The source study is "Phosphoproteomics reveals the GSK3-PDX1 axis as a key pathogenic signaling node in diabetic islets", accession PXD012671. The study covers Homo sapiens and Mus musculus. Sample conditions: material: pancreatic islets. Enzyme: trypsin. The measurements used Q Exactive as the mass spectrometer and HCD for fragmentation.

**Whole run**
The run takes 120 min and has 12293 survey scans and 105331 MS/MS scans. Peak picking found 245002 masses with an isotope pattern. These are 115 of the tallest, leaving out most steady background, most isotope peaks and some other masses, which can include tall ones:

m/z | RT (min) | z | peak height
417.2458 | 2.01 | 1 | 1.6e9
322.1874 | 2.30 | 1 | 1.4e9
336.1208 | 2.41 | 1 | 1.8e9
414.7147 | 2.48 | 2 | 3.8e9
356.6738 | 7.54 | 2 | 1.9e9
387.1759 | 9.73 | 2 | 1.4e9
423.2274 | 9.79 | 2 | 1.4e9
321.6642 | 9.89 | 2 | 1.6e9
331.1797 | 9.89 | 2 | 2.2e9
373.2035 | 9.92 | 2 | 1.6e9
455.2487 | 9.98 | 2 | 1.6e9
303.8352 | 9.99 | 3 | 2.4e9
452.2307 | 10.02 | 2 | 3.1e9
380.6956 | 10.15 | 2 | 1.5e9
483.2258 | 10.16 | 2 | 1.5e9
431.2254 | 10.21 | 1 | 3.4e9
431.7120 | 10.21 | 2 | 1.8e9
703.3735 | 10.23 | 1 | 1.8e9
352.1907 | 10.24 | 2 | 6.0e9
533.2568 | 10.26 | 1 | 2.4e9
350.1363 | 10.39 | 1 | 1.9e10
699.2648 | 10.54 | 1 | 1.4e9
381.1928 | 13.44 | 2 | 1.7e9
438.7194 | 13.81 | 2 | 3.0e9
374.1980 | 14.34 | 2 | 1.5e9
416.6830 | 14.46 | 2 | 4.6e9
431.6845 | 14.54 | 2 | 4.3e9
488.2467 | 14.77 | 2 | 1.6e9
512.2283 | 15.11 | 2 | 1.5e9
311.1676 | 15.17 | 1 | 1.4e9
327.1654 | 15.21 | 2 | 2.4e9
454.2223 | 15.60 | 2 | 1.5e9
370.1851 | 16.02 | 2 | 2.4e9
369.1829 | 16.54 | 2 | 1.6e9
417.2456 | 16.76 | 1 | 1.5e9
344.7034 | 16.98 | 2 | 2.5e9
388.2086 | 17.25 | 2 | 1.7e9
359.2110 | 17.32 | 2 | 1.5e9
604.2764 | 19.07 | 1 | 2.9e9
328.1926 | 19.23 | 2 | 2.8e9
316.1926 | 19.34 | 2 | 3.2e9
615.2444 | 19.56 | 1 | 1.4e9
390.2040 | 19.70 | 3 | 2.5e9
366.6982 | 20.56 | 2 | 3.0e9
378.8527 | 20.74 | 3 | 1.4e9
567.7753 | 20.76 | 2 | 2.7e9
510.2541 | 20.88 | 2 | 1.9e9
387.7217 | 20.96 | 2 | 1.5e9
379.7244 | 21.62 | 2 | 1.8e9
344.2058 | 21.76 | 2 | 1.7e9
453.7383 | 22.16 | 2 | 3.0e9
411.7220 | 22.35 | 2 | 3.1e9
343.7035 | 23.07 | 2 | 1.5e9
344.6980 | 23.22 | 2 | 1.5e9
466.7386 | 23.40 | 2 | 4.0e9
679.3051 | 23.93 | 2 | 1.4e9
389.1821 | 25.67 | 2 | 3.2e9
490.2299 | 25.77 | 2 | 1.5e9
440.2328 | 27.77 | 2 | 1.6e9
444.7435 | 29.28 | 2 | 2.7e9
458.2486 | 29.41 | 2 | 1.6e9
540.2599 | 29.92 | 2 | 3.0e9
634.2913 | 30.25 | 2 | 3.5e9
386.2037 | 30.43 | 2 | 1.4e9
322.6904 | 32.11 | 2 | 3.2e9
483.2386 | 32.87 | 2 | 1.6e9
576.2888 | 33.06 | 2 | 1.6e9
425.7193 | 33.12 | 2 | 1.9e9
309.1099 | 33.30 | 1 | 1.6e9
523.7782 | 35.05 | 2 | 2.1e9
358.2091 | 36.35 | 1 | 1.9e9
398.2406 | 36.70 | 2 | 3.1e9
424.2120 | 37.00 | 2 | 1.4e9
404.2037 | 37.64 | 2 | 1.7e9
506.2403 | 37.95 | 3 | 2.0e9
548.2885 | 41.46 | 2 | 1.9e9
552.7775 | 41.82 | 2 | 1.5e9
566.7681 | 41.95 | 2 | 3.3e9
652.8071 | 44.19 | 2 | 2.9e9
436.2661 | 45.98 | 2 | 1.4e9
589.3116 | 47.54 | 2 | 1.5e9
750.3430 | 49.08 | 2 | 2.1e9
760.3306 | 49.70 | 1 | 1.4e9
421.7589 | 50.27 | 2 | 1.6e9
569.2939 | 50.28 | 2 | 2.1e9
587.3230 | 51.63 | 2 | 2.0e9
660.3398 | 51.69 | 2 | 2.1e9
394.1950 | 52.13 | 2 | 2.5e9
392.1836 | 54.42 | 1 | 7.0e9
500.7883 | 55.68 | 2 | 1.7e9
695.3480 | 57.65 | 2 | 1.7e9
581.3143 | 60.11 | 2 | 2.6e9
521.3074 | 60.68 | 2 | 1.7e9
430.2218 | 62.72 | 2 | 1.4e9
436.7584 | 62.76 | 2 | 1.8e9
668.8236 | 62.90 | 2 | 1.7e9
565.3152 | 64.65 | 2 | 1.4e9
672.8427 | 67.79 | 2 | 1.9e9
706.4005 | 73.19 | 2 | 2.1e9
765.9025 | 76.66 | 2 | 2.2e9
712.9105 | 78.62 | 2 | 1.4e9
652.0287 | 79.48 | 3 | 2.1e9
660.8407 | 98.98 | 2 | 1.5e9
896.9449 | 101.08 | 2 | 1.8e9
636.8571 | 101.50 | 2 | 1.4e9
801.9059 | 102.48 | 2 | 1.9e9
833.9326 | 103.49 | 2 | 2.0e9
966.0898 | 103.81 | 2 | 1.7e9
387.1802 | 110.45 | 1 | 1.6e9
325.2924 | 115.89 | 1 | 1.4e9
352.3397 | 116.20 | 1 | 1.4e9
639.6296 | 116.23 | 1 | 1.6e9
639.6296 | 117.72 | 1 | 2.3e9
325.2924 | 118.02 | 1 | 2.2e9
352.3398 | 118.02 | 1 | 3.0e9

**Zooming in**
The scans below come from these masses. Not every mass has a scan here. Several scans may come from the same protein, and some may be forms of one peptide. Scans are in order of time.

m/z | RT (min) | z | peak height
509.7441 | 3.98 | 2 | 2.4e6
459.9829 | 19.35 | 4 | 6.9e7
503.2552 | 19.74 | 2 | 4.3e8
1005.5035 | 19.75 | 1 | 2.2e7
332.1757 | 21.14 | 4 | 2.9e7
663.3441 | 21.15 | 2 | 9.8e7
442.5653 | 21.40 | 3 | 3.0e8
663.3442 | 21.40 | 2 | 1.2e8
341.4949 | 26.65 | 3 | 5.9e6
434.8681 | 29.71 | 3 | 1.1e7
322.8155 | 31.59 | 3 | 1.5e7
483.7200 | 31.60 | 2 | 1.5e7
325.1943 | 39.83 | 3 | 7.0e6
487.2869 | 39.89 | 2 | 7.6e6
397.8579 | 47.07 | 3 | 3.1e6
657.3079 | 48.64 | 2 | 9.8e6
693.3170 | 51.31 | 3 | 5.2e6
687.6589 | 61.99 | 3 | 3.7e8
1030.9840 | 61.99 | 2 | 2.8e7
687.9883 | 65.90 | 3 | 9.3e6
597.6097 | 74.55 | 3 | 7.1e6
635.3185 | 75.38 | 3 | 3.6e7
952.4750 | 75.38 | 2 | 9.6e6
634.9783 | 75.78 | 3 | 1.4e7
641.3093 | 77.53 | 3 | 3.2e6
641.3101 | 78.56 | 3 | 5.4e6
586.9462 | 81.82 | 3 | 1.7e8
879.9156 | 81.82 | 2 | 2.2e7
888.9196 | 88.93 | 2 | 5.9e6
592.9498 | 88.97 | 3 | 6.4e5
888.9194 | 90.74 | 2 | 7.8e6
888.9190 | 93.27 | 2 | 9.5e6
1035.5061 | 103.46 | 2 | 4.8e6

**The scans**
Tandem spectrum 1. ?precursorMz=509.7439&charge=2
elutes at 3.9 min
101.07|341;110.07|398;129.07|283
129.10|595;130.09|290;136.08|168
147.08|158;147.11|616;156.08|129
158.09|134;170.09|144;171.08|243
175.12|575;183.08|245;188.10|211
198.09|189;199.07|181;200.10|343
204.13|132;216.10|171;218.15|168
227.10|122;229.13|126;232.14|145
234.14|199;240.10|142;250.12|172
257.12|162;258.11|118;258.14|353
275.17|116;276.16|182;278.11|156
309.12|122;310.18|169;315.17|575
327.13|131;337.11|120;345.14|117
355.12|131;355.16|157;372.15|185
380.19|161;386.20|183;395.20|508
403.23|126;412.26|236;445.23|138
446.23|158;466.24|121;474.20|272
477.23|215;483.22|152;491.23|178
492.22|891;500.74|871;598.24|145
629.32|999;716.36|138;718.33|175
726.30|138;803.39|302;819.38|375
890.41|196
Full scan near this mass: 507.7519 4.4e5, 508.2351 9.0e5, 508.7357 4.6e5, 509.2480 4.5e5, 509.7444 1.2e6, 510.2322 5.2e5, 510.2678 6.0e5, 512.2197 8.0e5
Match: QSSSPEQQK (99%)
Marked peaks: 101.07 [a1], 129.10 [y1-H2O], 130.09 [y1-NH3], 147.11 [y1], 188.10 [a2], 198.09 [b2-H2O], 199.07 [b2-NH3], 216.10 [b2], 258.14 [y2-NH3], 275.17 [y2], 315.17 [y5^2], 355.16 [internal PEQ], 372.15 [b4-H2O], 386.20 [y3-NH3], 403.23 [y3], 483.22 [internal PEQQ], 500.74 [p-H2O^2], 598.24 [b6-H2O], 629.32 [y5], 716.36 [y6], 726.30 [b7-H2O], 803.39 [y7], 890.41 [y8]

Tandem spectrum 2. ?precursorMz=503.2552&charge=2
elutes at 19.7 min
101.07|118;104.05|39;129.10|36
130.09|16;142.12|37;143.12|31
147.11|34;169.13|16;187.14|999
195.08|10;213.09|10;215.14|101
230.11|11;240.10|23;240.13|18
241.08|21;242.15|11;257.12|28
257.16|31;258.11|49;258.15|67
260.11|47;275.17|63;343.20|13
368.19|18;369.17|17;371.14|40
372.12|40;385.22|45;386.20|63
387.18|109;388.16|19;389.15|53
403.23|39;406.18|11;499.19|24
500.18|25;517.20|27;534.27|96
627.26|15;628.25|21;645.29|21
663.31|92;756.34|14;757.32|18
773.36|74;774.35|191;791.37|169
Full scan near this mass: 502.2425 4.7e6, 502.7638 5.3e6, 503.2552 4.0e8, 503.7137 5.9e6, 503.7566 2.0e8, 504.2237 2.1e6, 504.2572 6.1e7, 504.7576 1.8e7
Match: TIQEMQQK (99%)
Marked peaks: 101.07 [immonium Q], 104.05 [immonium M], 129.10 [y1-H2O], 130.09 [y1-NH3], 147.11 [y1], 187.14 [a2], 215.14 [b2], 230.11 [internal QE-CO], 240.10 [internal QE-H2O], 242.15 [internal IQ], 257.12 [internal QQ], 257.16 [y2-H2O], 258.11 [internal QE], 258.15 [y2-NH3], 260.11 [internal MQ], 275.17 [y2], 343.20 [b3], 371.14 [internal QEM-H2O], 385.22 [y3-H2O], 386.20 [y3-NH3], 387.18 [y6-H2O^2], 388.16 [internal MQQ], 389.15 [internal QEM], 403.23 [y3], 534.27 [y4], 663.31 [y5], 773.36 [y6-H2O], 774.35 [y6-NH3], 791.37 [y6]

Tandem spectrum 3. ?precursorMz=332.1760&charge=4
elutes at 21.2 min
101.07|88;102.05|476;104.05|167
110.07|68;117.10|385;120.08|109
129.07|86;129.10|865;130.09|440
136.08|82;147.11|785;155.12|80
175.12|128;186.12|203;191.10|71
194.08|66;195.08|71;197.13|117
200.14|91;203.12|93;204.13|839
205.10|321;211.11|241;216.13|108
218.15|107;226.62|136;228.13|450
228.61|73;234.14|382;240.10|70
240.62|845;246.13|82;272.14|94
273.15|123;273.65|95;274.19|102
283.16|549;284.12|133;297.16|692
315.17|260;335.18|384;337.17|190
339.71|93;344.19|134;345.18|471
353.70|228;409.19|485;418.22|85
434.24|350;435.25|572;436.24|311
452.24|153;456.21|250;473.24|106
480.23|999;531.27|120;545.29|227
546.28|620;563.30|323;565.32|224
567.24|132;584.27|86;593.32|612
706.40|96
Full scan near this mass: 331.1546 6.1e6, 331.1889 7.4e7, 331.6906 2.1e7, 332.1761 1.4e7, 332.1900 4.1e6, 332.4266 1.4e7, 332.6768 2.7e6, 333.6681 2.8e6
Match: RDHALLEEQSK (99%)
Marked peaks: 101.07 [immonium Q], 102.05 [immonium E], 110.07 [immonium H], 129.10 [y1-H2O], 130.09 [y1-NH3], 147.11 [y1], 205.10 [b3^2], 216.13 [y2-H2O], 234.14 [y2], 240.62 [b4^2], 246.13 [y4^2], 272.14 [b2], 297.16 [b5^2], 344.19 [y3-H2O], 345.18 [y3-NH3], 353.70 [b6^2], 409.19 [b3], 418.22 [b7^2], 452.24 [a4], 473.24 [y4-H2O], 480.23 [b4], 565.32 [a5], 593.32 [b5], 706.40 [b6]

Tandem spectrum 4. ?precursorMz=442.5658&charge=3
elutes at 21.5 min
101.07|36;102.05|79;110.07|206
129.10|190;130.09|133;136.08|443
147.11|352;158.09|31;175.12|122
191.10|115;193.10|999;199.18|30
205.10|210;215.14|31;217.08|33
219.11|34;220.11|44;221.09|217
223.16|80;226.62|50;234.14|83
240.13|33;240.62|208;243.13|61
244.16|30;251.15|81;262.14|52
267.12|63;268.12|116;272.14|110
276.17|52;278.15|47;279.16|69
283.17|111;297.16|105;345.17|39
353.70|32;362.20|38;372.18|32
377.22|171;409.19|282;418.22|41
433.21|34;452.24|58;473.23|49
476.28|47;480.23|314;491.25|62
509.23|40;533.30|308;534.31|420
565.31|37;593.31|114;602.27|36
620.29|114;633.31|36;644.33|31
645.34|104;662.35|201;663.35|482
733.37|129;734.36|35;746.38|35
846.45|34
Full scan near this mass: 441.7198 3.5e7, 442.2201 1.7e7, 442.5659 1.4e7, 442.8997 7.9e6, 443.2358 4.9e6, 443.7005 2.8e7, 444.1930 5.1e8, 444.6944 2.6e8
The same neutral mass as scan 3, in a different charge state and at about the same time. Recurring here: that scan's b4, b4^2, b5, b5^2, b6^2, b7^2, y1 and y2.
Match: RDHALLEEQSK (99%)
Marked peaks: 101.07 [immonium Q], 102.05 [immonium E], 110.07 [immonium H], 129.10 [y1-H2O], 130.09 [y1-NH3], 147.11 [y1], 205.10 [b3^2], 234.14 [y2], 240.62 [b4^2], 272.14 [b2], 297.16 [b5^2], 345.17 [y3-NH3], 353.70 [b6^2], 372.18 [internal LEE], 409.19 [b3], 418.22 [b7^2], 452.24 [a4], 473.23 [y4-H2O], 480.23 [b4], 491.25 [y4], 593.31 [b5], 602.27 [y5-H2O], 620.29 [y5], 733.37 [y6], 846.45 [y7]

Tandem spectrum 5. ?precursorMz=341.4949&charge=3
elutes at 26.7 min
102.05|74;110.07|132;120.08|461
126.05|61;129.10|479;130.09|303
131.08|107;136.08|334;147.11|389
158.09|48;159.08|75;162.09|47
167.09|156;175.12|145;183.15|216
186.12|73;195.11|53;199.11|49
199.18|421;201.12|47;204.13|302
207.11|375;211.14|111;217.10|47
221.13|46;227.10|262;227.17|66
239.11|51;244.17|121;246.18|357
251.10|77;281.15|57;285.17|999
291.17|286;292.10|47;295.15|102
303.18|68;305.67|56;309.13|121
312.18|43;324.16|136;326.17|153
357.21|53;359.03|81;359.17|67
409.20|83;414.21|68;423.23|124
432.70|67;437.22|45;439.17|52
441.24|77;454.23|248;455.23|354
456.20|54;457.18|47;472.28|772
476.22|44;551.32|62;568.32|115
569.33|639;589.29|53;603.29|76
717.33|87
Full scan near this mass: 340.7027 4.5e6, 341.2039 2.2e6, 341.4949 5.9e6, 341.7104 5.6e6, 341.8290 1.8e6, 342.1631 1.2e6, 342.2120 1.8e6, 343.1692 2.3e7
Match: ASFNH[Carbamidomethyl]FDK (75%)
Marked peaks: 110.07 [immonium H], 120.08 [immonium F], 129.10 [y1-H2O], 130.09 [y1-NH3], 131.08 [a2], 147.11 [y1], 159.08 [b2], 359.17 [y5^2], 409.20 [y3], 432.70 [y6^2], 476.22 [y7^2], 603.29 [y4], 717.33 [y5]

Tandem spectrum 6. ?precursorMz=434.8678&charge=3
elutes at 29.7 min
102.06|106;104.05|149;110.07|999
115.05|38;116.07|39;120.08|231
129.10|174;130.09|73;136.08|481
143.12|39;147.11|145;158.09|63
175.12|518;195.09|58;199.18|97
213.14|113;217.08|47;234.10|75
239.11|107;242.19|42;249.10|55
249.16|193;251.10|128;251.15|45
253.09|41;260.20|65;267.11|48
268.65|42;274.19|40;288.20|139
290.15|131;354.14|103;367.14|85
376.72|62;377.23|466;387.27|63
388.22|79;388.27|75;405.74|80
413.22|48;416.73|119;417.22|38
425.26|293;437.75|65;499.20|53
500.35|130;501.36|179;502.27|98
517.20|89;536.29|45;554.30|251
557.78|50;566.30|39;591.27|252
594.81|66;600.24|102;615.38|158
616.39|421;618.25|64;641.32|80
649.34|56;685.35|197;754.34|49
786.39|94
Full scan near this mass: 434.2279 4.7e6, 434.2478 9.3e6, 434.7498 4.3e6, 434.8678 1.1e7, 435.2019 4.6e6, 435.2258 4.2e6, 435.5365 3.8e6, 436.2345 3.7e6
Match: HTN[Deamidated]YTMEHIR (50%); or HTN[Deamidated]YTMEHLR (50%)
Marked peaks under the best match: 102.06 [immonium E], 104.05 [immonium M], 110.07 [immonium H], 136.08 [immonium Y], 158.09 [y1-NH3], 175.12 [y1], 213.14 [y3^2], 217.08 [internal TN[Deamidated]], 239.11 [b2], 249.10 [internal EH-H2O], 251.15 [internal HI], 267.11 [internal EH], 268.65 [y4-H2O^2], 288.20 [y2], 354.14 [b3], 425.26 [y3], 499.20 [b4-H2O], 517.20 [b4], 536.29 [y4-H2O], 554.30 [y4], 600.24 [b5-H2O], 618.25 [b5], 685.35 [y5], 786.39 [y6]

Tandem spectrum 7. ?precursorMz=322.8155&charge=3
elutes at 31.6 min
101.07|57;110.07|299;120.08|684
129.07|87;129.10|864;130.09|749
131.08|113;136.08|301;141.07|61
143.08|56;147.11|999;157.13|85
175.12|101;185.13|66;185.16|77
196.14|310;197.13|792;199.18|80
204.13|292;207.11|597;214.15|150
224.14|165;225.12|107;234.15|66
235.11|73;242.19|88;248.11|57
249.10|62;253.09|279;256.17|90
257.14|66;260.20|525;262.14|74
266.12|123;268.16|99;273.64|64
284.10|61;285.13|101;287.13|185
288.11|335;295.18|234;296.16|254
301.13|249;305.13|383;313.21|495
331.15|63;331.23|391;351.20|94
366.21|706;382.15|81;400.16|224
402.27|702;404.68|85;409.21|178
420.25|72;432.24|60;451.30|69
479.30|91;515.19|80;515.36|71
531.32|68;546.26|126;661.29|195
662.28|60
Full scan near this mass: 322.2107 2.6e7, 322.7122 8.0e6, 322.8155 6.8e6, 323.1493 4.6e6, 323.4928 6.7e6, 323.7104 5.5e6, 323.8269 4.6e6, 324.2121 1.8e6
Match: ASFN[Deamidated]HFDK (99%)
Marked peaks: 110.07 [immonium H], 120.08 [immonium F], 129.10 [y1-H2O], 130.09 [y1-NH3], 131.08 [a2], 141.07 [b2-H2O], 147.11 [y1], 262.14 [y2], 273.64 [y4^2], 331.15 [y5^2], 400.16 [internal FN[Deamidated]H], 404.68 [y6^2], 409.21 [y3], 515.19 [internal N[Deamidated]HFD], 546.26 [y4], 661.29 [y5]

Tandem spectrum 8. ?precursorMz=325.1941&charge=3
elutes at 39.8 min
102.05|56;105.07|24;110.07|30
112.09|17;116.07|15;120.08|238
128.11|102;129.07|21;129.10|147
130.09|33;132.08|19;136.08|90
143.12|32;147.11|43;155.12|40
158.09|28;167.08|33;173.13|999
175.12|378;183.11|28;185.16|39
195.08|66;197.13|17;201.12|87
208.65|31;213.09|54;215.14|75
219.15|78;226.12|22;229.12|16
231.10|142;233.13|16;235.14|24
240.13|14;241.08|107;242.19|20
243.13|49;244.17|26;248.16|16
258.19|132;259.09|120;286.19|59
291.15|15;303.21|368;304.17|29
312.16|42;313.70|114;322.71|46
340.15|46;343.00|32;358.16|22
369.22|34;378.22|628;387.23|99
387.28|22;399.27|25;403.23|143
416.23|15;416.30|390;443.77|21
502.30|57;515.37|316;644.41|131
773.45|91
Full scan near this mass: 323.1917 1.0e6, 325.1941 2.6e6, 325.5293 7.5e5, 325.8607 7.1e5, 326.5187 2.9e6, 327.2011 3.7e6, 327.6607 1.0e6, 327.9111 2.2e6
Match: SIEEVIKR (99%)
Marked peaks: 102.05 [immonium E], 112.09 [immonium R-NH3], 158.09 [y1-NH3], 173.13 [a2], 175.12 [y1], 183.11 [b2-H2O], 201.12 [b2], 208.65 [y3^2], 215.14 [internal IE-CO], 229.12 [internal EV], 231.10 [internal EE-CO], 241.08 [internal EE-H2O], 242.19 [internal IK], 243.13 [internal IE], 258.19 [y4^2], 259.09 [internal EE], 286.19 [y2-NH3], 303.21 [y2], 312.16 [b3-H2O], 313.70 [y5-H2O^2], 322.71 [y5^2], 340.15 [internal EEV-H2O], 358.16 [internal EEV], 378.22 [y6-H2O^2], 387.23 [y6^2], 399.27 [y3-NH3], 416.30 [y3], 443.77 [y7^2], 515.37 [y4], 644.41 [y5], 773.45 [y6]

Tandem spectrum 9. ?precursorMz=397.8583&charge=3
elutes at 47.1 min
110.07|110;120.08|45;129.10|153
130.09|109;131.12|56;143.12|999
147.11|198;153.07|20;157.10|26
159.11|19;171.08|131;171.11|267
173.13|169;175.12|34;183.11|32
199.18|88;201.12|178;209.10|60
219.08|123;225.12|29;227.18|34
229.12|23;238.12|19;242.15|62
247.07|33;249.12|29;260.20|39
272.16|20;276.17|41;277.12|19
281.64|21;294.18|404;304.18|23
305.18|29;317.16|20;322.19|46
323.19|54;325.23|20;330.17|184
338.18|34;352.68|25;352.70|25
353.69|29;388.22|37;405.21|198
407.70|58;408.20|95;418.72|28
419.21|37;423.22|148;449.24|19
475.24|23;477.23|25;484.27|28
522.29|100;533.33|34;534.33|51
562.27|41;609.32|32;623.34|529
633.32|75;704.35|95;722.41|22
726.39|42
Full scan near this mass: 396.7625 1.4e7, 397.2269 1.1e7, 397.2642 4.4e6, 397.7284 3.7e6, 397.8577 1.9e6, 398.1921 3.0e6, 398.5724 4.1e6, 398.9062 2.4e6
Match: DMLQAASHYR (90%)
Marked peaks: 110.07 [immonium H], 175.12 [y1], 219.08 [a2], 238.12 [y3^2], 247.07 [b2], 281.64 [y4^2], 317.16 [y5^2], 338.18 [y2], 407.70 [y7-H2O^2], 408.20 [y7-NH3^2], 475.24 [y3], 562.27 [y4], 633.32 [y5], 704.35 [y6]

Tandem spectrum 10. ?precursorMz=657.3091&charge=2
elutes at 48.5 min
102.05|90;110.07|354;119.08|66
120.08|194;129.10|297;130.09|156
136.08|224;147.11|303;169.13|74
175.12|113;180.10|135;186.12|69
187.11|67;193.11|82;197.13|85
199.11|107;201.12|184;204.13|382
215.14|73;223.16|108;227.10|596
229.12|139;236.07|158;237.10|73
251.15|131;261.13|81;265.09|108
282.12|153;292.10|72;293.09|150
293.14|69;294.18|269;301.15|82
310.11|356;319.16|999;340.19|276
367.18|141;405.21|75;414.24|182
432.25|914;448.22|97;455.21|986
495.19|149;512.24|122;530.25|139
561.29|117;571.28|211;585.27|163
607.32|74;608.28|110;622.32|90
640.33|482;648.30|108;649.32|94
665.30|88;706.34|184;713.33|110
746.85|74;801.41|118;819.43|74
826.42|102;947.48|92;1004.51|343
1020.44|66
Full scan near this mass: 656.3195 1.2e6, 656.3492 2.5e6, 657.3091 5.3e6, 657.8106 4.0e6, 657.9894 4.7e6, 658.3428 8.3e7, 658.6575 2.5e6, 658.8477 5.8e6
Match: [Carbamidomethyl]-DHGGALGPEEFK (50%); or D[Carbamidomethyl]HGGALGPEEFK (20%); or DH[Carbamidomethyl]GGALGPEEFK (20%)
Marked peaks under the best match: 102.05 [immonium E], 110.07 [immonium H], 120.08 [immonium F], 129.10 [y1-H2O], 130.09 [y1-NH3], 147.11 [y1], 282.12 [a2], 292.10 [b2-H2O], 294.18 [y2], 310.11 [b2], 405.21 [y3-H2O], 495.19 [b5], 571.28 [y11^2], 608.28 [b6], 648.30 [p-H2O^2], 649.32 [y5], 665.30 [b7], 706.34 [y6], 801.41 [y7-H2O], 819.43 [y7], 947.48 [y9], 1004.51 [y10], 1020.44 [b10]

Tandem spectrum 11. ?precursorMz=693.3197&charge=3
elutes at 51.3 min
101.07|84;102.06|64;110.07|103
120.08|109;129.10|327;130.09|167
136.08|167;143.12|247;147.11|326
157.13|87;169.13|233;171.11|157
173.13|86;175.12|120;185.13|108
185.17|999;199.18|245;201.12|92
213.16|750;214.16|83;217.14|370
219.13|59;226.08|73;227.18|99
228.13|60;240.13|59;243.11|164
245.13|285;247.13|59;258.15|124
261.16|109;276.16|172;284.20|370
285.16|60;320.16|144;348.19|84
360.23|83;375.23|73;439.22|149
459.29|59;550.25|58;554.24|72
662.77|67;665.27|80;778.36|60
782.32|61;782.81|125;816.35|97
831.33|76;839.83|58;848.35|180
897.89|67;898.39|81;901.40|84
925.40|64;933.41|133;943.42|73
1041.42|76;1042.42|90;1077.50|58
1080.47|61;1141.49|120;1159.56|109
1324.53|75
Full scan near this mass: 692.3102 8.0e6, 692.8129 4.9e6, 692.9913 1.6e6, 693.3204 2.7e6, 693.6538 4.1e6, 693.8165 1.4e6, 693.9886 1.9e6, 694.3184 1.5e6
Match: VLAVNQEN[Deamidated]EHLM[Oxidation]EDYEK (90%)
Marked peaks: 101.07 [immonium Q], 102.06 [immonium E], 110.07 [immonium H], 129.10 [y1-H2O], 130.09 [y1-NH3], 136.08 [immonium Y], 143.12 [internal AV-CO], 147.11 [y1], 157.13 [internal LA-CO], 171.11 [internal AV], 185.13 [internal LA], 185.17 [a2], 213.16 [b2], 214.16 [b2 13C], 243.11 [internal NQ], 258.15 [y2-H2O], 276.16 [y2], 284.20 [b3], 285.16 [internal AVN], 439.22 [y3], 554.24 [y4], 662.77 [y10^2], 782.32 [y12-H2O^2], 782.81 [y12-NH3^2], 816.35 [y13-CH4SO^2], 839.83 [y13-NH3^2], 848.35 [y13^2], 897.89 [y14^2], 898.39 [y14^2 13C], 901.40 [y15-CH4SO^2], 925.40 [y7-H2O], 933.41 [y15^2], 943.42 [y7], 1080.47 [y8], 1324.53 [y10]

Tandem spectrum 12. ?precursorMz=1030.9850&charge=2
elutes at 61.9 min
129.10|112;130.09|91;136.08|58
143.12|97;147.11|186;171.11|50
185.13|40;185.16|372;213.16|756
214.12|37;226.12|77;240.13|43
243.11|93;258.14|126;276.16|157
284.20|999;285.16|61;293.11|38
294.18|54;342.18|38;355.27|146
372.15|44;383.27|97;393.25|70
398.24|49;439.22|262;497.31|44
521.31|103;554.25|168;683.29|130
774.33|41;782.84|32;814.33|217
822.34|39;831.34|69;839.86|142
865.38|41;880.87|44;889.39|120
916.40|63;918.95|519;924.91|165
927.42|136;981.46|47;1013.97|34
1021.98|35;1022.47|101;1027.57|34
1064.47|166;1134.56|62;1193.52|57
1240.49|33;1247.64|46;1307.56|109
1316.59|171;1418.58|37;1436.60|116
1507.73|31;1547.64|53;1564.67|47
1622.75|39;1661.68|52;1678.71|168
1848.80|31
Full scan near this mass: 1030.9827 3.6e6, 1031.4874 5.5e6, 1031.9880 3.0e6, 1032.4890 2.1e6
Compared with scan 11, this peptide measures about 16.98 Da lighter. The peaks in common include scan 11's b2, b3, y1, y2, y3 and y4. Shifted by that mass, divided by the ion's charge: scan 11's y10 to 1307.56, y13^2 to 839.86, y14^2 to 889.39, y15^2 to 924.91.
Match: VLAVNQENEHLMEDYEK (99%)
Marked peaks: 129.10 [y1-H2O], 130.09 [y1-NH3], 136.08 [immonium Y], 143.12 [internal AV-CO], 147.11 [y1], 171.11 [internal AV], 185.13 [internal LA], 185.16 [a2], 213.16 [b2], 214.12 [internal VN], 243.11 [internal NQ], 258.14 [y2-H2O], 276.16 [y2], 284.20 [b3], 285.16 [internal AVN], 293.11 [internal YE], 342.18 [internal VNQ], 355.27 [a4], 372.15 [internal NQE], 383.27 [b4], 398.24 [internal LAVN], 439.22 [y3], 497.31 [b5], 554.25 [y4], 683.29 [y5], 774.33 [y12-NH3^2], 782.84 [y12^2], 814.33 [y6], 831.34 [y13-NH3^2], 839.86 [y13^2], 880.87 [y14-NH3^2], 889.39 [y14^2], 916.40 [y15-NH3^2], 924.91 [y15^2], 927.42 [y7], 981.46 [y16^2], 1021.98 [p-H2O^2], 1022.47 [p-NH3^2], 1064.47 [y8], 1134.56 [b10], 1193.52 [y9], 1247.64 [b11], 1307.56 [y10], 1418.58 [y11-H2O], 1436.60 [y11], 1507.73 [b13], 1547.64 [y12-NH3], 1564.67 [y12], 1622.75 [b14], 1661.68 [y13-NH3], 1678.71 [y13], 1848.80 [y15]

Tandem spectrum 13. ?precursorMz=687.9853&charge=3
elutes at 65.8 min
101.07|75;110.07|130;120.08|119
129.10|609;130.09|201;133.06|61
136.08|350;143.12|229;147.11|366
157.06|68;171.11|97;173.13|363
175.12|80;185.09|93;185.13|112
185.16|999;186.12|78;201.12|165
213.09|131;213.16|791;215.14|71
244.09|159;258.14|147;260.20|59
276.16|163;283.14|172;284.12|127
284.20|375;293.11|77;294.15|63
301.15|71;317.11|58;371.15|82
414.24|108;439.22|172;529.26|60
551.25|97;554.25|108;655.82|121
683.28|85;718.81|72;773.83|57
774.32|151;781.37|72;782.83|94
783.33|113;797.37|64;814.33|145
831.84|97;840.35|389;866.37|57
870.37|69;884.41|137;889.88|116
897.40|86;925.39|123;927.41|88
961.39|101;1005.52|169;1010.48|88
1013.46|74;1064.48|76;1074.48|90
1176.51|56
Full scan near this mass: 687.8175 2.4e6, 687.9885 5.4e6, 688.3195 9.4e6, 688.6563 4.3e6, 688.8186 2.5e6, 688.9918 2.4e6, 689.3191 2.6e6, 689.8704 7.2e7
Compared with scan 12, the neutral mass is about 0.98 Da heavier. The peaks in common include that scan's y2, y3, y4, y5, y6, y7, y8 and y12^2. Moved by the same mass, divided by the ion's charge: scan 12's y13^2 to 840.35, y14^2 to 889.88, y15^2 to 925.39.
Match: VLAVN[Deamidated]QENEHLMEDYEK (85%); or VLAVNQ[Deamidated]ENEHLMEDYEK (10%)
Marked peaks under the best match: 101.07 [immonium Q], 110.07 [immonium H], 129.10 [y1-H2O], 130.09 [y1-NH3], 136.08 [immonium Y], 143.12 [internal AV-CO], 147.11 [y1], 171.11 [internal AV], 185.13 [internal LA], 185.16 [a2], 213.16 [b2], 244.09 [internal N[Deamidated]Q], 258.14 [y2-H2O], 276.16 [y2], 284.20 [b3], 293.11 [internal YE], 439.22 [y3], 554.25 [y4], 683.28 [y5], 718.81 [y11^2], 773.83 [y12-H2O^2], 774.32 [y12-NH3^2], 782.83 [y12^2], 783.33 [y12^2 13C], 814.33 [y6], 831.84 [y13-NH3^2], 840.35 [y13^2], 889.88 [y14^2], 925.39 [y15^2], 927.41 [y7], 1064.48 [y8]

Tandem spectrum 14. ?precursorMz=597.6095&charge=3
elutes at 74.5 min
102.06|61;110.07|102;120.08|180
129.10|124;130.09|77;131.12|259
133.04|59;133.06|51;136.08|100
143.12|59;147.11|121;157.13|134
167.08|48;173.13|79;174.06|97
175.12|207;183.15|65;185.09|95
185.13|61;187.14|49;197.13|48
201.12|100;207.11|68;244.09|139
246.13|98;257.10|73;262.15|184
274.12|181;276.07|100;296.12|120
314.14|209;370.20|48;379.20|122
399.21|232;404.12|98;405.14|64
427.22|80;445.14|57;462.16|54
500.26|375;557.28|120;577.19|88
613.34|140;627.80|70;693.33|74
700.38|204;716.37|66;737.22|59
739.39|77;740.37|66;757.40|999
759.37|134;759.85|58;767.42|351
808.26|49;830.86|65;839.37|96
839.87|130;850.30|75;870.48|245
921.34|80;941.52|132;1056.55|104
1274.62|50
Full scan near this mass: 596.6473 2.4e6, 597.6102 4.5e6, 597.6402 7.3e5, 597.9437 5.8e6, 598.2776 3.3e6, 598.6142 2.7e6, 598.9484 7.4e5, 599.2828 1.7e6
Match: IC[Carbamidomethyl]DQW[Dioxidation]DALGSLTHSR (90%)
Marked peaks: 110.07 [immonium H], 133.04 [immonium C(cam)], 157.13 [internal AL-CO], 173.13 [internal SL-CO], 175.12 [y1], 185.13 [internal AL], 201.12 [internal SL], 244.09 [internal DQ], 246.13 [a2], 262.15 [y2], 274.12 [b2], 276.07 [internal C[Carbamidomethyl]D], 370.20 [y7-H2O^2], 379.20 [y7^2], 399.21 [y3], 404.12 [internal C[Carbamidomethyl]DQ], 405.14 [internal W[Dioxidation]DA], 462.16 [internal DQW[Dioxidation]], 500.26 [y4], 577.19 [internal DQW[Dioxidation]D], 613.34 [y5], 693.33 [y12-NH3^2], 700.38 [y6], 739.39 [y7-H2O], 740.37 [y7-NH3], 757.40 [y7], 759.37 [y13^2], 830.86 [y14-NH3^2], 839.37 [y14^2], 839.87 [y14^2 13C], 850.30 [b6], 870.48 [y8], 921.34 [b7], 941.52 [y9], 1056.55 [y10], 1274.62 [y11]

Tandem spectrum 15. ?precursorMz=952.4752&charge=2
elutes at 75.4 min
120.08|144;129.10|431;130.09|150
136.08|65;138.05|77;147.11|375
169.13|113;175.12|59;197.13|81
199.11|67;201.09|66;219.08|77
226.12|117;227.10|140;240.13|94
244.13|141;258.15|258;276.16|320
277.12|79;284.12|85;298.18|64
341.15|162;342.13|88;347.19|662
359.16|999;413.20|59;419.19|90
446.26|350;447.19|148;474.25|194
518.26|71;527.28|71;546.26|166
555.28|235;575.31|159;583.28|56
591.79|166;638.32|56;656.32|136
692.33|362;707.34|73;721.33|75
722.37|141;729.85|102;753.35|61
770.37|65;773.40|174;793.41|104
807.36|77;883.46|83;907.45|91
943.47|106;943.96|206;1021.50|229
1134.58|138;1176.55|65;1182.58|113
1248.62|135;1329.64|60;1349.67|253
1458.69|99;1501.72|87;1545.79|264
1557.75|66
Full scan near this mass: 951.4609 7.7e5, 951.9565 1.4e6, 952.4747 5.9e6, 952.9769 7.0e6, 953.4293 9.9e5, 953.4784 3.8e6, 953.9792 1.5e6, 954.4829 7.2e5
Match: KDDPVTNLNNAFEVAEK (99%)
Marked peaks: 120.08 [immonium F], 129.10 [y1-H2O], 130.09 [y1-NH3], 147.11 [y1], 169.13 [internal PV-CO], 197.13 [internal PV], 201.09 [internal AE], 226.12 [b2-H2O], 227.10 [b2-NH3], 244.13 [b2], 258.15 [y2-H2O], 276.16 [y2], 277.12 [internal FE], 298.18 [internal PVT], 341.15 [b3-H2O], 342.13 [b3-NH3], 347.19 [y3], 359.16 [b3], 413.20 [internal DPVT], 446.26 [y4], 527.28 [a5], 555.28 [b5], 575.31 [y5], 583.28 [b11-NH3^2], 591.79 [b11^2], 638.32 [b6-H2O], 656.32 [b6], 721.33 [b13-NH3^2], 722.37 [y6], 729.85 [b13^2], 753.35 [b7-NH3], 770.37 [b7], 773.40 [y14^2], 793.41 [y7], 883.46 [b8], 907.45 [y8], 943.47 [p-H2O^2], 943.96 [p-NH3^2], 1021.50 [y9], 1134.58 [y10], 1182.58 [b11], 1248.62 [y11], 1329.64 [b12], 1349.67 [y12], 1458.69 [b13], 1545.79 [y14], 1557.75 [b14]

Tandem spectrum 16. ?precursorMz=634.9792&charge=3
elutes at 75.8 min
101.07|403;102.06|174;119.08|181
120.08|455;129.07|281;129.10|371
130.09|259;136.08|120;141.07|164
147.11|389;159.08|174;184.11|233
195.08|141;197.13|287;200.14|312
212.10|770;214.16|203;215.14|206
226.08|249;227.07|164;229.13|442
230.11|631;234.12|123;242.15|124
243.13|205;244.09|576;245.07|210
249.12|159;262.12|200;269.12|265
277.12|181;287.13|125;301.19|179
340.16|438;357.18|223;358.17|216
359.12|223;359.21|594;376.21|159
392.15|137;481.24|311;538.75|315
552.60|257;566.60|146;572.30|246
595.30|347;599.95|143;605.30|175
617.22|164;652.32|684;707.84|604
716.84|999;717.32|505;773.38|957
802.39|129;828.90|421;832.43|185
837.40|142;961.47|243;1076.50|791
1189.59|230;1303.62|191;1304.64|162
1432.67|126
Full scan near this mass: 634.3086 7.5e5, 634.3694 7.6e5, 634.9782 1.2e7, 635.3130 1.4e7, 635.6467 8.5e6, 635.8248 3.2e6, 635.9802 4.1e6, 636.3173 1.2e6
Match: AGTQIENIDEDFRD[Dehydrated]GLK (75%); or AGTQIENIDED[Dehydrated]FRDGLK (5%)
Marked peaks under the best match: 101.07 [a2], 102.06 [immonium E], 120.08 [immonium F], 129.07 [b2], 129.10 [y1-H2O], 130.09 [y1-NH3], 141.07 [internal GT-H2O], 147.11 [y1], 159.08 [internal GT], 212.10 [b3-H2O], 214.16 [internal QI-CO], 215.14 [internal IE-CO], 226.08 [internal EN-H2O], 227.07 [internal DE-H2O], 230.11 [b3], 242.15 [internal QI], 243.13 [internal IE], 244.09 [internal EN], 245.07 [internal DE], 269.12 [internal GTQ-H2O], 287.13 [internal GTQ], 340.16 [b4-H2O], 357.18 [internal IEN], 358.17 [b4], 359.21 [y6^2], 392.15 [internal EDF], 481.24 [y8^2], 538.75 [y9^2], 595.30 [y10^2], 652.32 [y11^2], 707.84 [y12-H2O^2], 716.84 [y12^2], 773.38 [y13^2], 828.90 [y14-NH3^2], 832.43 [y7], 837.40 [y14^2], 961.47 [y8], 1076.50 [y9], 1189.59 [y10], 1303.62 [y11], 1432.67 [y12]

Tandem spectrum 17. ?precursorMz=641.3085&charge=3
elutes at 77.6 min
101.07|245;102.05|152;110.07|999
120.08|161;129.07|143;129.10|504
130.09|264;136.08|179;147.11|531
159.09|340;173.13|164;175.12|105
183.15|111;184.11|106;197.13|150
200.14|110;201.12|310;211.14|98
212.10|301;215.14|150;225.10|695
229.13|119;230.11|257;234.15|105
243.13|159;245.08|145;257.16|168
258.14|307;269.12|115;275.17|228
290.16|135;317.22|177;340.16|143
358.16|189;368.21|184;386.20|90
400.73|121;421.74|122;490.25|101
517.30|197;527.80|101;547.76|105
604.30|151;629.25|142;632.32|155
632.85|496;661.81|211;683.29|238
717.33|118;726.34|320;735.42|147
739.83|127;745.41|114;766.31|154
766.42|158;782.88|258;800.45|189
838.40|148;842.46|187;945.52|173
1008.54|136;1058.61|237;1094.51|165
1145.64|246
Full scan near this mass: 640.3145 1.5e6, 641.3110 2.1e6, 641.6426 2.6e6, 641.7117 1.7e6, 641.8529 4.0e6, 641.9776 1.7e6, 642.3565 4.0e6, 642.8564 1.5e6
Match: AGTQIEN[Deamidated]IDEDFRDGLK (99%)
Marked peaks: 101.07 [a2], 102.05 [immonium E], 120.08 [immonium F], 129.07 [b2], 129.10 [y1-H2O], 130.09 [y1-NH3], 147.11 [y1], 212.10 [b3-H2O], 230.11 [b3], 317.22 [y3], 358.16 [internal IEN[Deamidated]], 368.21 [y6^2], 490.25 [y8^2], 547.76 [y9^2], 604.30 [y10^2], 661.81 [y11^2], 717.33 [y12-H2O^2], 726.34 [y12^2], 735.42 [y6], 782.88 [y13^2], 838.40 [y14-NH3^2], 1094.51 [y9]

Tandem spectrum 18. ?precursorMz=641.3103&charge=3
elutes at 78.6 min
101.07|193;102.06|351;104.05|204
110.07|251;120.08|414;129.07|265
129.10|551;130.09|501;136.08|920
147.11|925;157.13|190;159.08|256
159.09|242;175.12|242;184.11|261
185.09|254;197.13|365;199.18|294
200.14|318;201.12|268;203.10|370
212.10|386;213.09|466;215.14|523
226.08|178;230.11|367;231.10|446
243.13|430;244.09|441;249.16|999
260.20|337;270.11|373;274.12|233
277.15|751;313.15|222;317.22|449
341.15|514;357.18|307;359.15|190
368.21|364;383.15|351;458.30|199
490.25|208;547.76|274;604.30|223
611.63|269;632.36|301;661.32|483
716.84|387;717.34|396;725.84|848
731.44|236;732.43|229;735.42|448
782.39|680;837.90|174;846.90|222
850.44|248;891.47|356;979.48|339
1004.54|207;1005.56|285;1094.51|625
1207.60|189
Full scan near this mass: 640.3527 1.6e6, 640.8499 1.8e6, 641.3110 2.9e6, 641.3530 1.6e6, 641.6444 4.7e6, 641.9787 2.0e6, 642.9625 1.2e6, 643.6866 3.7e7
Same precursor as scan 17. A modification may sit on another residue here, which would move the fragments between the two sites. Shared peaks include that scan's y1, y3, y6, y6^2, y8^2, y9, y9^2 and y10^2.
Match: AGTQ[Deamidated]IENIDEDFRDGLK (99%)
Marked peaks: 101.07 [a2], 102.06 [immonium E], 120.08 [immonium F], 129.07 [b2], 129.10 [y1-H2O], 130.09 [y1-NH3], 147.11 [y1], 159.08 [internal GT], 203.10 [internal TQ[Deamidated]-CO], 212.10 [b3-H2O], 213.09 [internal TQ[Deamidated]-H2O], 215.14 [internal Q[Deamidated]I-CO], 226.08 [internal EN-H2O], 230.11 [b3], 231.10 [internal TQ[Deamidated]], 243.13 [internal Q[Deamidated]I], 244.09 [internal EN], 260.20 [y2], 317.22 [y3], 341.15 [b4-H2O], 357.18 [internal IEN], 359.15 [b4], 368.21 [y6^2], 490.25 [y8^2], 547.76 [y9^2], 604.30 [y10^2], 661.32 [y11^2], 716.84 [y12-H2O^2], 717.34 [y12-NH3^2], 725.84 [y12^2], 735.42 [y6], 782.39 [y13^2], 837.90 [y14-H2O^2], 846.90 [y14^2], 850.44 [y7], 979.48 [y8], 1094.51 [y9], 1207.60 [y10]

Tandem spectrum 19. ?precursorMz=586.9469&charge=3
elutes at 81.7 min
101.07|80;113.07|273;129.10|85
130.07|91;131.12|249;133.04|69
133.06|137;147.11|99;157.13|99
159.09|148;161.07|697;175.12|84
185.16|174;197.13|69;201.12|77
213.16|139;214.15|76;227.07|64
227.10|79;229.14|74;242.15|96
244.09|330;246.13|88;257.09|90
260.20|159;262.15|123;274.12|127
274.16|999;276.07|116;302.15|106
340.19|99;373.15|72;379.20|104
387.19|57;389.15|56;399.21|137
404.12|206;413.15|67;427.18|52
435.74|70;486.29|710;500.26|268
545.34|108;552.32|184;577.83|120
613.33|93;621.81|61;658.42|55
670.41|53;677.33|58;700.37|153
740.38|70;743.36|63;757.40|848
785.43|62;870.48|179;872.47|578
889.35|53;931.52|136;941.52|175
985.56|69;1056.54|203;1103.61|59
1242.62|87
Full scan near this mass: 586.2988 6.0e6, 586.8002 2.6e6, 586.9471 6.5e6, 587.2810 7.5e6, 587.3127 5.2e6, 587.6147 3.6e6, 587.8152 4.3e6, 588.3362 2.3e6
Relative to scan 14, this peptide measures about 31.99 Da lighter. Shared peaks include that scan's y3, y4, y6, y7, y7^2, y8, y9 and y10. Shifted by that mass, divided by the ion's charge: that scan's b7 to 889.35, y11 to 1242.62, y13^2 to 743.36.
Match: IC[Carbamidomethyl]DQWDALGSLTHSR (99%)
Marked peaks: 101.07 [immonium Q], 133.04 [immonium C(cam)], 159.09 [immonium W], 175.12 [y1], 242.15 [internal ALG], 246.13 [a2], 262.15 [y2], 274.12 [b2], 373.15 [internal WDA], 379.20 [y7^2], 389.15 [b3], 399.21 [y3], 404.12 [internal C[Carbamidomethyl]DQ], 435.74 [y8^2], 500.26 [y4], 621.81 [y11^2], 677.33 [y12-NH3^2], 700.37 [y6], 740.38 [y7-NH3], 743.36 [y13^2], 757.40 [y7], 870.48 [y8], 889.35 [b7], 941.52 [y9], 1056.54 [y10], 1242.62 [y11]

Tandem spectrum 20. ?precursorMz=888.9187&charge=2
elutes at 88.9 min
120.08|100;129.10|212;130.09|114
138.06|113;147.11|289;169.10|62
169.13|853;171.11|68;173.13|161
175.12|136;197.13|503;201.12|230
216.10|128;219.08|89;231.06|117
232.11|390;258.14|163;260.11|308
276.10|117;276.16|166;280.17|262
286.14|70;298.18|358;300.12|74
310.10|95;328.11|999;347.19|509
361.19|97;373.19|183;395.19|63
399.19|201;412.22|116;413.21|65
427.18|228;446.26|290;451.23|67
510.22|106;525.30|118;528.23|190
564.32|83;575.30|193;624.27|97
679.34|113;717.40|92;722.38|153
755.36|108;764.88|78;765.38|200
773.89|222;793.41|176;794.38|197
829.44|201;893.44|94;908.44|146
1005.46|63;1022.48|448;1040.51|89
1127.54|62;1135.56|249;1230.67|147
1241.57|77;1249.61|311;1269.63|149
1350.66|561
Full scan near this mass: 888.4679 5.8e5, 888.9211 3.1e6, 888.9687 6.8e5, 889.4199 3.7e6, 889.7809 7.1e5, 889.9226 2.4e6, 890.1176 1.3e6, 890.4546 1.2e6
Against scan 15, the neutral mass is about 127.11 Da lighter. The peaks in common include that scan's y1, y2, y3, y4, y5, y6 and y7.
Match: DDPVTNLNN[Deamidated]AFEVAEK (98%)
Marked peaks: 120.08 [immonium F], 129.10 [y1-H2O], 130.09 [y1-NH3], 147.11 [y1], 169.13 [internal PV-CO], 171.11 [internal VA], 173.13 [internal VT-CO], 197.13 [internal PV], 201.12 [internal VT], 216.10 [internal TN], 231.06 [b2], 258.14 [y2-H2O], 276.16 [y2], 280.17 [internal PVT-H2O], 298.18 [internal PVT], 300.12 [a3], 310.10 [b3-H2O], 328.11 [b3], 347.19 [y3], 399.19 [a4], 412.22 [internal PVTN], 427.18 [b4], 446.26 [y4], 510.22 [b5-H2O], 525.30 [internal PVTNL], 528.23 [b5], 575.30 [y5], 624.27 [b6-H2O], 722.38 [y6], 755.36 [b7], 764.88 [y14-H2O^2], 765.38 [y14-NH3^2], 773.89 [y14^2], 793.41 [y7], 908.44 [y8], 1005.46 [y9-NH3], 1022.48 [y9], 1135.56 [y10], 1249.61 [y11], 1350.66 [y12]

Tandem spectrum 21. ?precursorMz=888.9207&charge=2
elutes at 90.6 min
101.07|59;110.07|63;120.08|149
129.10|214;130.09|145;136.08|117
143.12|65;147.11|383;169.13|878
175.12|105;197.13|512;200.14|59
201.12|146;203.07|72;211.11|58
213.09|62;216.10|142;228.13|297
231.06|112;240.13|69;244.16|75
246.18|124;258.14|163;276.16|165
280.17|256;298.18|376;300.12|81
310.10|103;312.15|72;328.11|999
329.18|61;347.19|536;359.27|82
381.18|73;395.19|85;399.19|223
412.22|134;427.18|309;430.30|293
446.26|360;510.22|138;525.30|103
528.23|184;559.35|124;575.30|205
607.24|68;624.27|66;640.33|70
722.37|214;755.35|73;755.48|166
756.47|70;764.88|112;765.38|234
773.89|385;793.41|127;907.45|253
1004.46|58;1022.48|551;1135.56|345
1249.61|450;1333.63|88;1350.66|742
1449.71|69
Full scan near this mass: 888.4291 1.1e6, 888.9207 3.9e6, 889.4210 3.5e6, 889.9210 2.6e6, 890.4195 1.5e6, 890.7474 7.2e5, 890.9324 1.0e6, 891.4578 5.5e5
The same precursor as scan 20, but 2 min later. A modification may sit on another residue here, which would move the fragments between the two sites. Recurring here: scan 20's y5, y6, y7, y9, y10, y11, y12 and y14^2.
Match: DDPVTNLN[Deamidated]NAFEVAEK (95%)
Marked peaks: 120.08 [immonium F], 129.10 [y1-H2O], 130.09 [y1-NH3], 147.11 [y1], 169.13 [internal PV-CO], 197.13 [internal PV], 200.14 [internal NL-CO], 201.12 [internal VT], 203.07 [a2], 213.09 [internal DP], 216.10 [internal TN], 228.13 [internal NL], 231.06 [b2], 258.14 [y2-H2O], 276.16 [y2], 280.17 [internal PVT-H2O], 298.18 [internal PVT], 300.12 [a3], 310.10 [b3-H2O], 312.15 [internal DPV], 328.11 [b3], 329.18 [y3-H2O], 347.19 [y3], 399.19 [a4], 412.22 [internal PVTN], 427.18 [b4], 446.26 [y4], 510.22 [b5-H2O], 525.30 [internal PVTNL], 528.23 [b5], 575.30 [y5], 624.27 [b6-H2O], 640.33 [internal PVTNLN[Deamidated]], 722.37 [y6], 764.88 [y14-H2O^2], 765.38 [y14-NH3^2], 773.89 [y14^2], 793.41 [y7], 907.45 [y8], 1004.46 [y9-H2O], 1022.48 [y9], 1135.56 [y10], 1249.61 [y11], 1333.63 [y12-NH3], 1350.66 [y12], 1449.71 [y13]

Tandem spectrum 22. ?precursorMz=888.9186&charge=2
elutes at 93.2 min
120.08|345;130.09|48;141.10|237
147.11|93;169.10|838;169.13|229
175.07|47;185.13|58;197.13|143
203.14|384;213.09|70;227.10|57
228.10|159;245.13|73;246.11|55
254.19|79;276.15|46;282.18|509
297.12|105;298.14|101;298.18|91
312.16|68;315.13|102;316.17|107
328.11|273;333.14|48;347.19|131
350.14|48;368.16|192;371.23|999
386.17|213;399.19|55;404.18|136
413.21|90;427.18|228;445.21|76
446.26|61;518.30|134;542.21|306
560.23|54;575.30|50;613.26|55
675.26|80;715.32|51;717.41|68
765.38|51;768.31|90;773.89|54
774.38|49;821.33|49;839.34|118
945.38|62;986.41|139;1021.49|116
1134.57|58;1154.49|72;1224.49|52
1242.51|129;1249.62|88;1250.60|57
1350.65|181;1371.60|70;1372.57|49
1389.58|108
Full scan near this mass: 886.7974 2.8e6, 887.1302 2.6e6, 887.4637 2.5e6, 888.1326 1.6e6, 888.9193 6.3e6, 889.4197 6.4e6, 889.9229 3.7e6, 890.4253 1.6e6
The same precursor as scan 20, but 4 min later. A modification may sit on another residue here, which would move the fragments between the two sites. Shared peaks include that scan's b4, y1, y2, y3, y4, y5, y12 and y14^2.
Match: DDPVTN[Deamidated]LNNAFEVAEK (98%)
Marked peaks: 120.08 [immonium F], 130.09 [y1-NH3], 147.11 [y1], 276.15 [y2], 298.18 [internal PVT], 312.16 [internal DPV], 328.11 [b3], 347.19 [y3], 399.19 [a4], 413.21 [internal LNNA], 427.18 [b4], 446.26 [y4], 575.30 [y5], 765.38 [y14-NH3^2], 773.89 [y14^2], 1021.49 [y9], 1350.65 [y12]

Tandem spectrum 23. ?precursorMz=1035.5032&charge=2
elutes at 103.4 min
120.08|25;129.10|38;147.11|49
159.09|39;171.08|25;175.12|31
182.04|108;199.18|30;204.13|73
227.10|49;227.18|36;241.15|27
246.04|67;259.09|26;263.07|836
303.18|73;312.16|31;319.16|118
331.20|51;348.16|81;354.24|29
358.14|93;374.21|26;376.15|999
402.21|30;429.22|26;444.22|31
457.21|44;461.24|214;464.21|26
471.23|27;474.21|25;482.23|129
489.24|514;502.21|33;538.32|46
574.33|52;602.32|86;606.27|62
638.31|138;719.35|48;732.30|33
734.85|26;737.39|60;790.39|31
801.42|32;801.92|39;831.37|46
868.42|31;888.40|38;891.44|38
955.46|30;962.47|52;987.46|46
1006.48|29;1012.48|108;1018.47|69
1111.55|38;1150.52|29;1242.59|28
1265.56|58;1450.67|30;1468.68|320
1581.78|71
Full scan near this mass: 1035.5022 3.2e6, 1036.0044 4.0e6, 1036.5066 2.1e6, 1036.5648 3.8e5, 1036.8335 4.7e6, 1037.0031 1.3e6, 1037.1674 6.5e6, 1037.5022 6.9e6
Match: DM[Oxidation]IILPEMVGSMVGVYN[Deamidated]GK (99%)
Marked peaks: 129.10 [y1-H2O], 147.11 [y1], 199.18 [internal II-CO], 204.13 [y2], 227.10 [internal PE], 227.18 [internal II], 263.07 [b2], 312.16 [b3-CH4SO], 319.16 [y3], 348.16 [a3], 358.14 [b3-H2O], 374.21 [internal M[Oxidation]II], 376.15 [b3], 457.21 [internal PEMV], 461.24 [a4], 464.21 [y4-H2O], 471.23 [b4-H2O], 482.23 [y4], 489.24 [b4], 538.32 [b5-CH4SO], 574.33 [a5], 602.32 [b5], 638.31 [y6], 734.85 [y14^2], 737.39 [y7], 868.42 [y8], 955.46 [y9], 1012.48 [y10], 1111.55 [y11], 1242.59 [y12], 1450.67 [y14-H2O], 1468.68 [y14], 1581.78 [y15]

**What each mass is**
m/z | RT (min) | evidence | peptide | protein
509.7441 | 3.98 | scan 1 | QSSSPEQQK | MICAL1
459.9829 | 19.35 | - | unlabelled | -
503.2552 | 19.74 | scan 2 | TIQEMQQK | ACTN4
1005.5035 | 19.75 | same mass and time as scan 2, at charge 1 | TIQEMQQK | ACTN4
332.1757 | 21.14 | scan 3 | RDHALLEEQSK | ACTN4
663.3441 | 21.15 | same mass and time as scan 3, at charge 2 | RDHALLEEQSK | ACTN4
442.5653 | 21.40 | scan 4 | RDHALLEEQSK | ACTN4
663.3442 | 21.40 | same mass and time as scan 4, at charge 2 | RDHALLEEQSK | ACTN4
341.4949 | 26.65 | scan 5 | ASFNH[Carbamidomethyl]FDK (uncertain) | ACTN4, if the peptide is right
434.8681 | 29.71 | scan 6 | HTN[Deamidated]YTMEHIR (I or L uncertain) | ACTN4 (or a close relative)
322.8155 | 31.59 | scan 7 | ASFN[Deamidated]HFDK | ACTN4
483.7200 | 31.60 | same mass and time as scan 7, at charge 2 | ASFN[Deamidated]HFDK | ACTN4
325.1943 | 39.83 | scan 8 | SIEEVIKR | ALDH1A3
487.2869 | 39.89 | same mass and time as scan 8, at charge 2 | SIEEVIKR | ALDH1A3
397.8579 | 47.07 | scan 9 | DMLQAASHYR | NUP133
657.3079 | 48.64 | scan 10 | [Carbamidomethyl]-DHGGALGPEEFK (site uncertain) | ACTN4
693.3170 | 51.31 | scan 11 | VLAVNQEN[Deamidated]EHLM[Oxidation]EDYEK | ACTN4
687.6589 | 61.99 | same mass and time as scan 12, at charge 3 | VLAVNQENEHLMEDYEK | ACTN4
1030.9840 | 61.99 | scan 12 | VLAVNQENEHLMEDYEK | ACTN4
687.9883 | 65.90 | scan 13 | VLAVN[Deamidated]QENEHLMEDYEK (site uncertain) | ACTN4
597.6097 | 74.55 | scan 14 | IC[Carbamidomethyl]DQW[Dioxidation]DALGSLTHSR | ACTN4
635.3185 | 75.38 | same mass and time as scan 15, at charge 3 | KDDPVTNLNNAFEVAEK | ACTN4
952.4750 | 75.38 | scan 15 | KDDPVTNLNNAFEVAEK | ACTN4
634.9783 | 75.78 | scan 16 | AGTQIENIDEDFRD[Dehydrated]GLK (site uncertain) | ACTN4
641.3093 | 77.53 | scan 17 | AGTQIEN[Deamidated]IDEDFRDGLK | ACTN4
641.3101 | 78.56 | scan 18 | AGTQ[Deamidated]IENIDEDFRDGLK | ACTN4
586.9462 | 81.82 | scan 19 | IC[Carbamidomethyl]DQWDALGSLTHSR | ACTN4
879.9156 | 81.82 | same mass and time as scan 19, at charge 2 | IC[Carbamidomethyl]DQWDALGSLTHSR | ACTN4
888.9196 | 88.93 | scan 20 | DDPVTNLNN[Deamidated]AFEVAEK | ACTN4
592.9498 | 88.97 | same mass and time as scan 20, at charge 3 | DDPVTNLNN[Deamidated]AFEVAEK | ACTN4
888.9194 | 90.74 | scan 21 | DDPVTNLN[Deamidated]NAFEVAEK | ACTN4
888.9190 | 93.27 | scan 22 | DDPVTN[Deamidated]LNNAFEVAEK | ACTN4
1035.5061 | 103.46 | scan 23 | DM[Oxidation]IILPEMVGSMVGVYN[Deamidated]GK | RPS15

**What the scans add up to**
- Scans 2, 3, 4, 6, 7, 10, 11, 12, 13, 14, 15, 16, 17, 18, 19, 20, 21 and 22: 10 peptides of Alpha-actinin-4 (ACTN4, O43707). These scans cover residues 67-83, 217-233, 284-300, 324-331, 498-512, 633-643, 724-733 and 772-791 of its 911 residues. 1 of the peptides could also come from a close relative. Scan 5 may belong here too.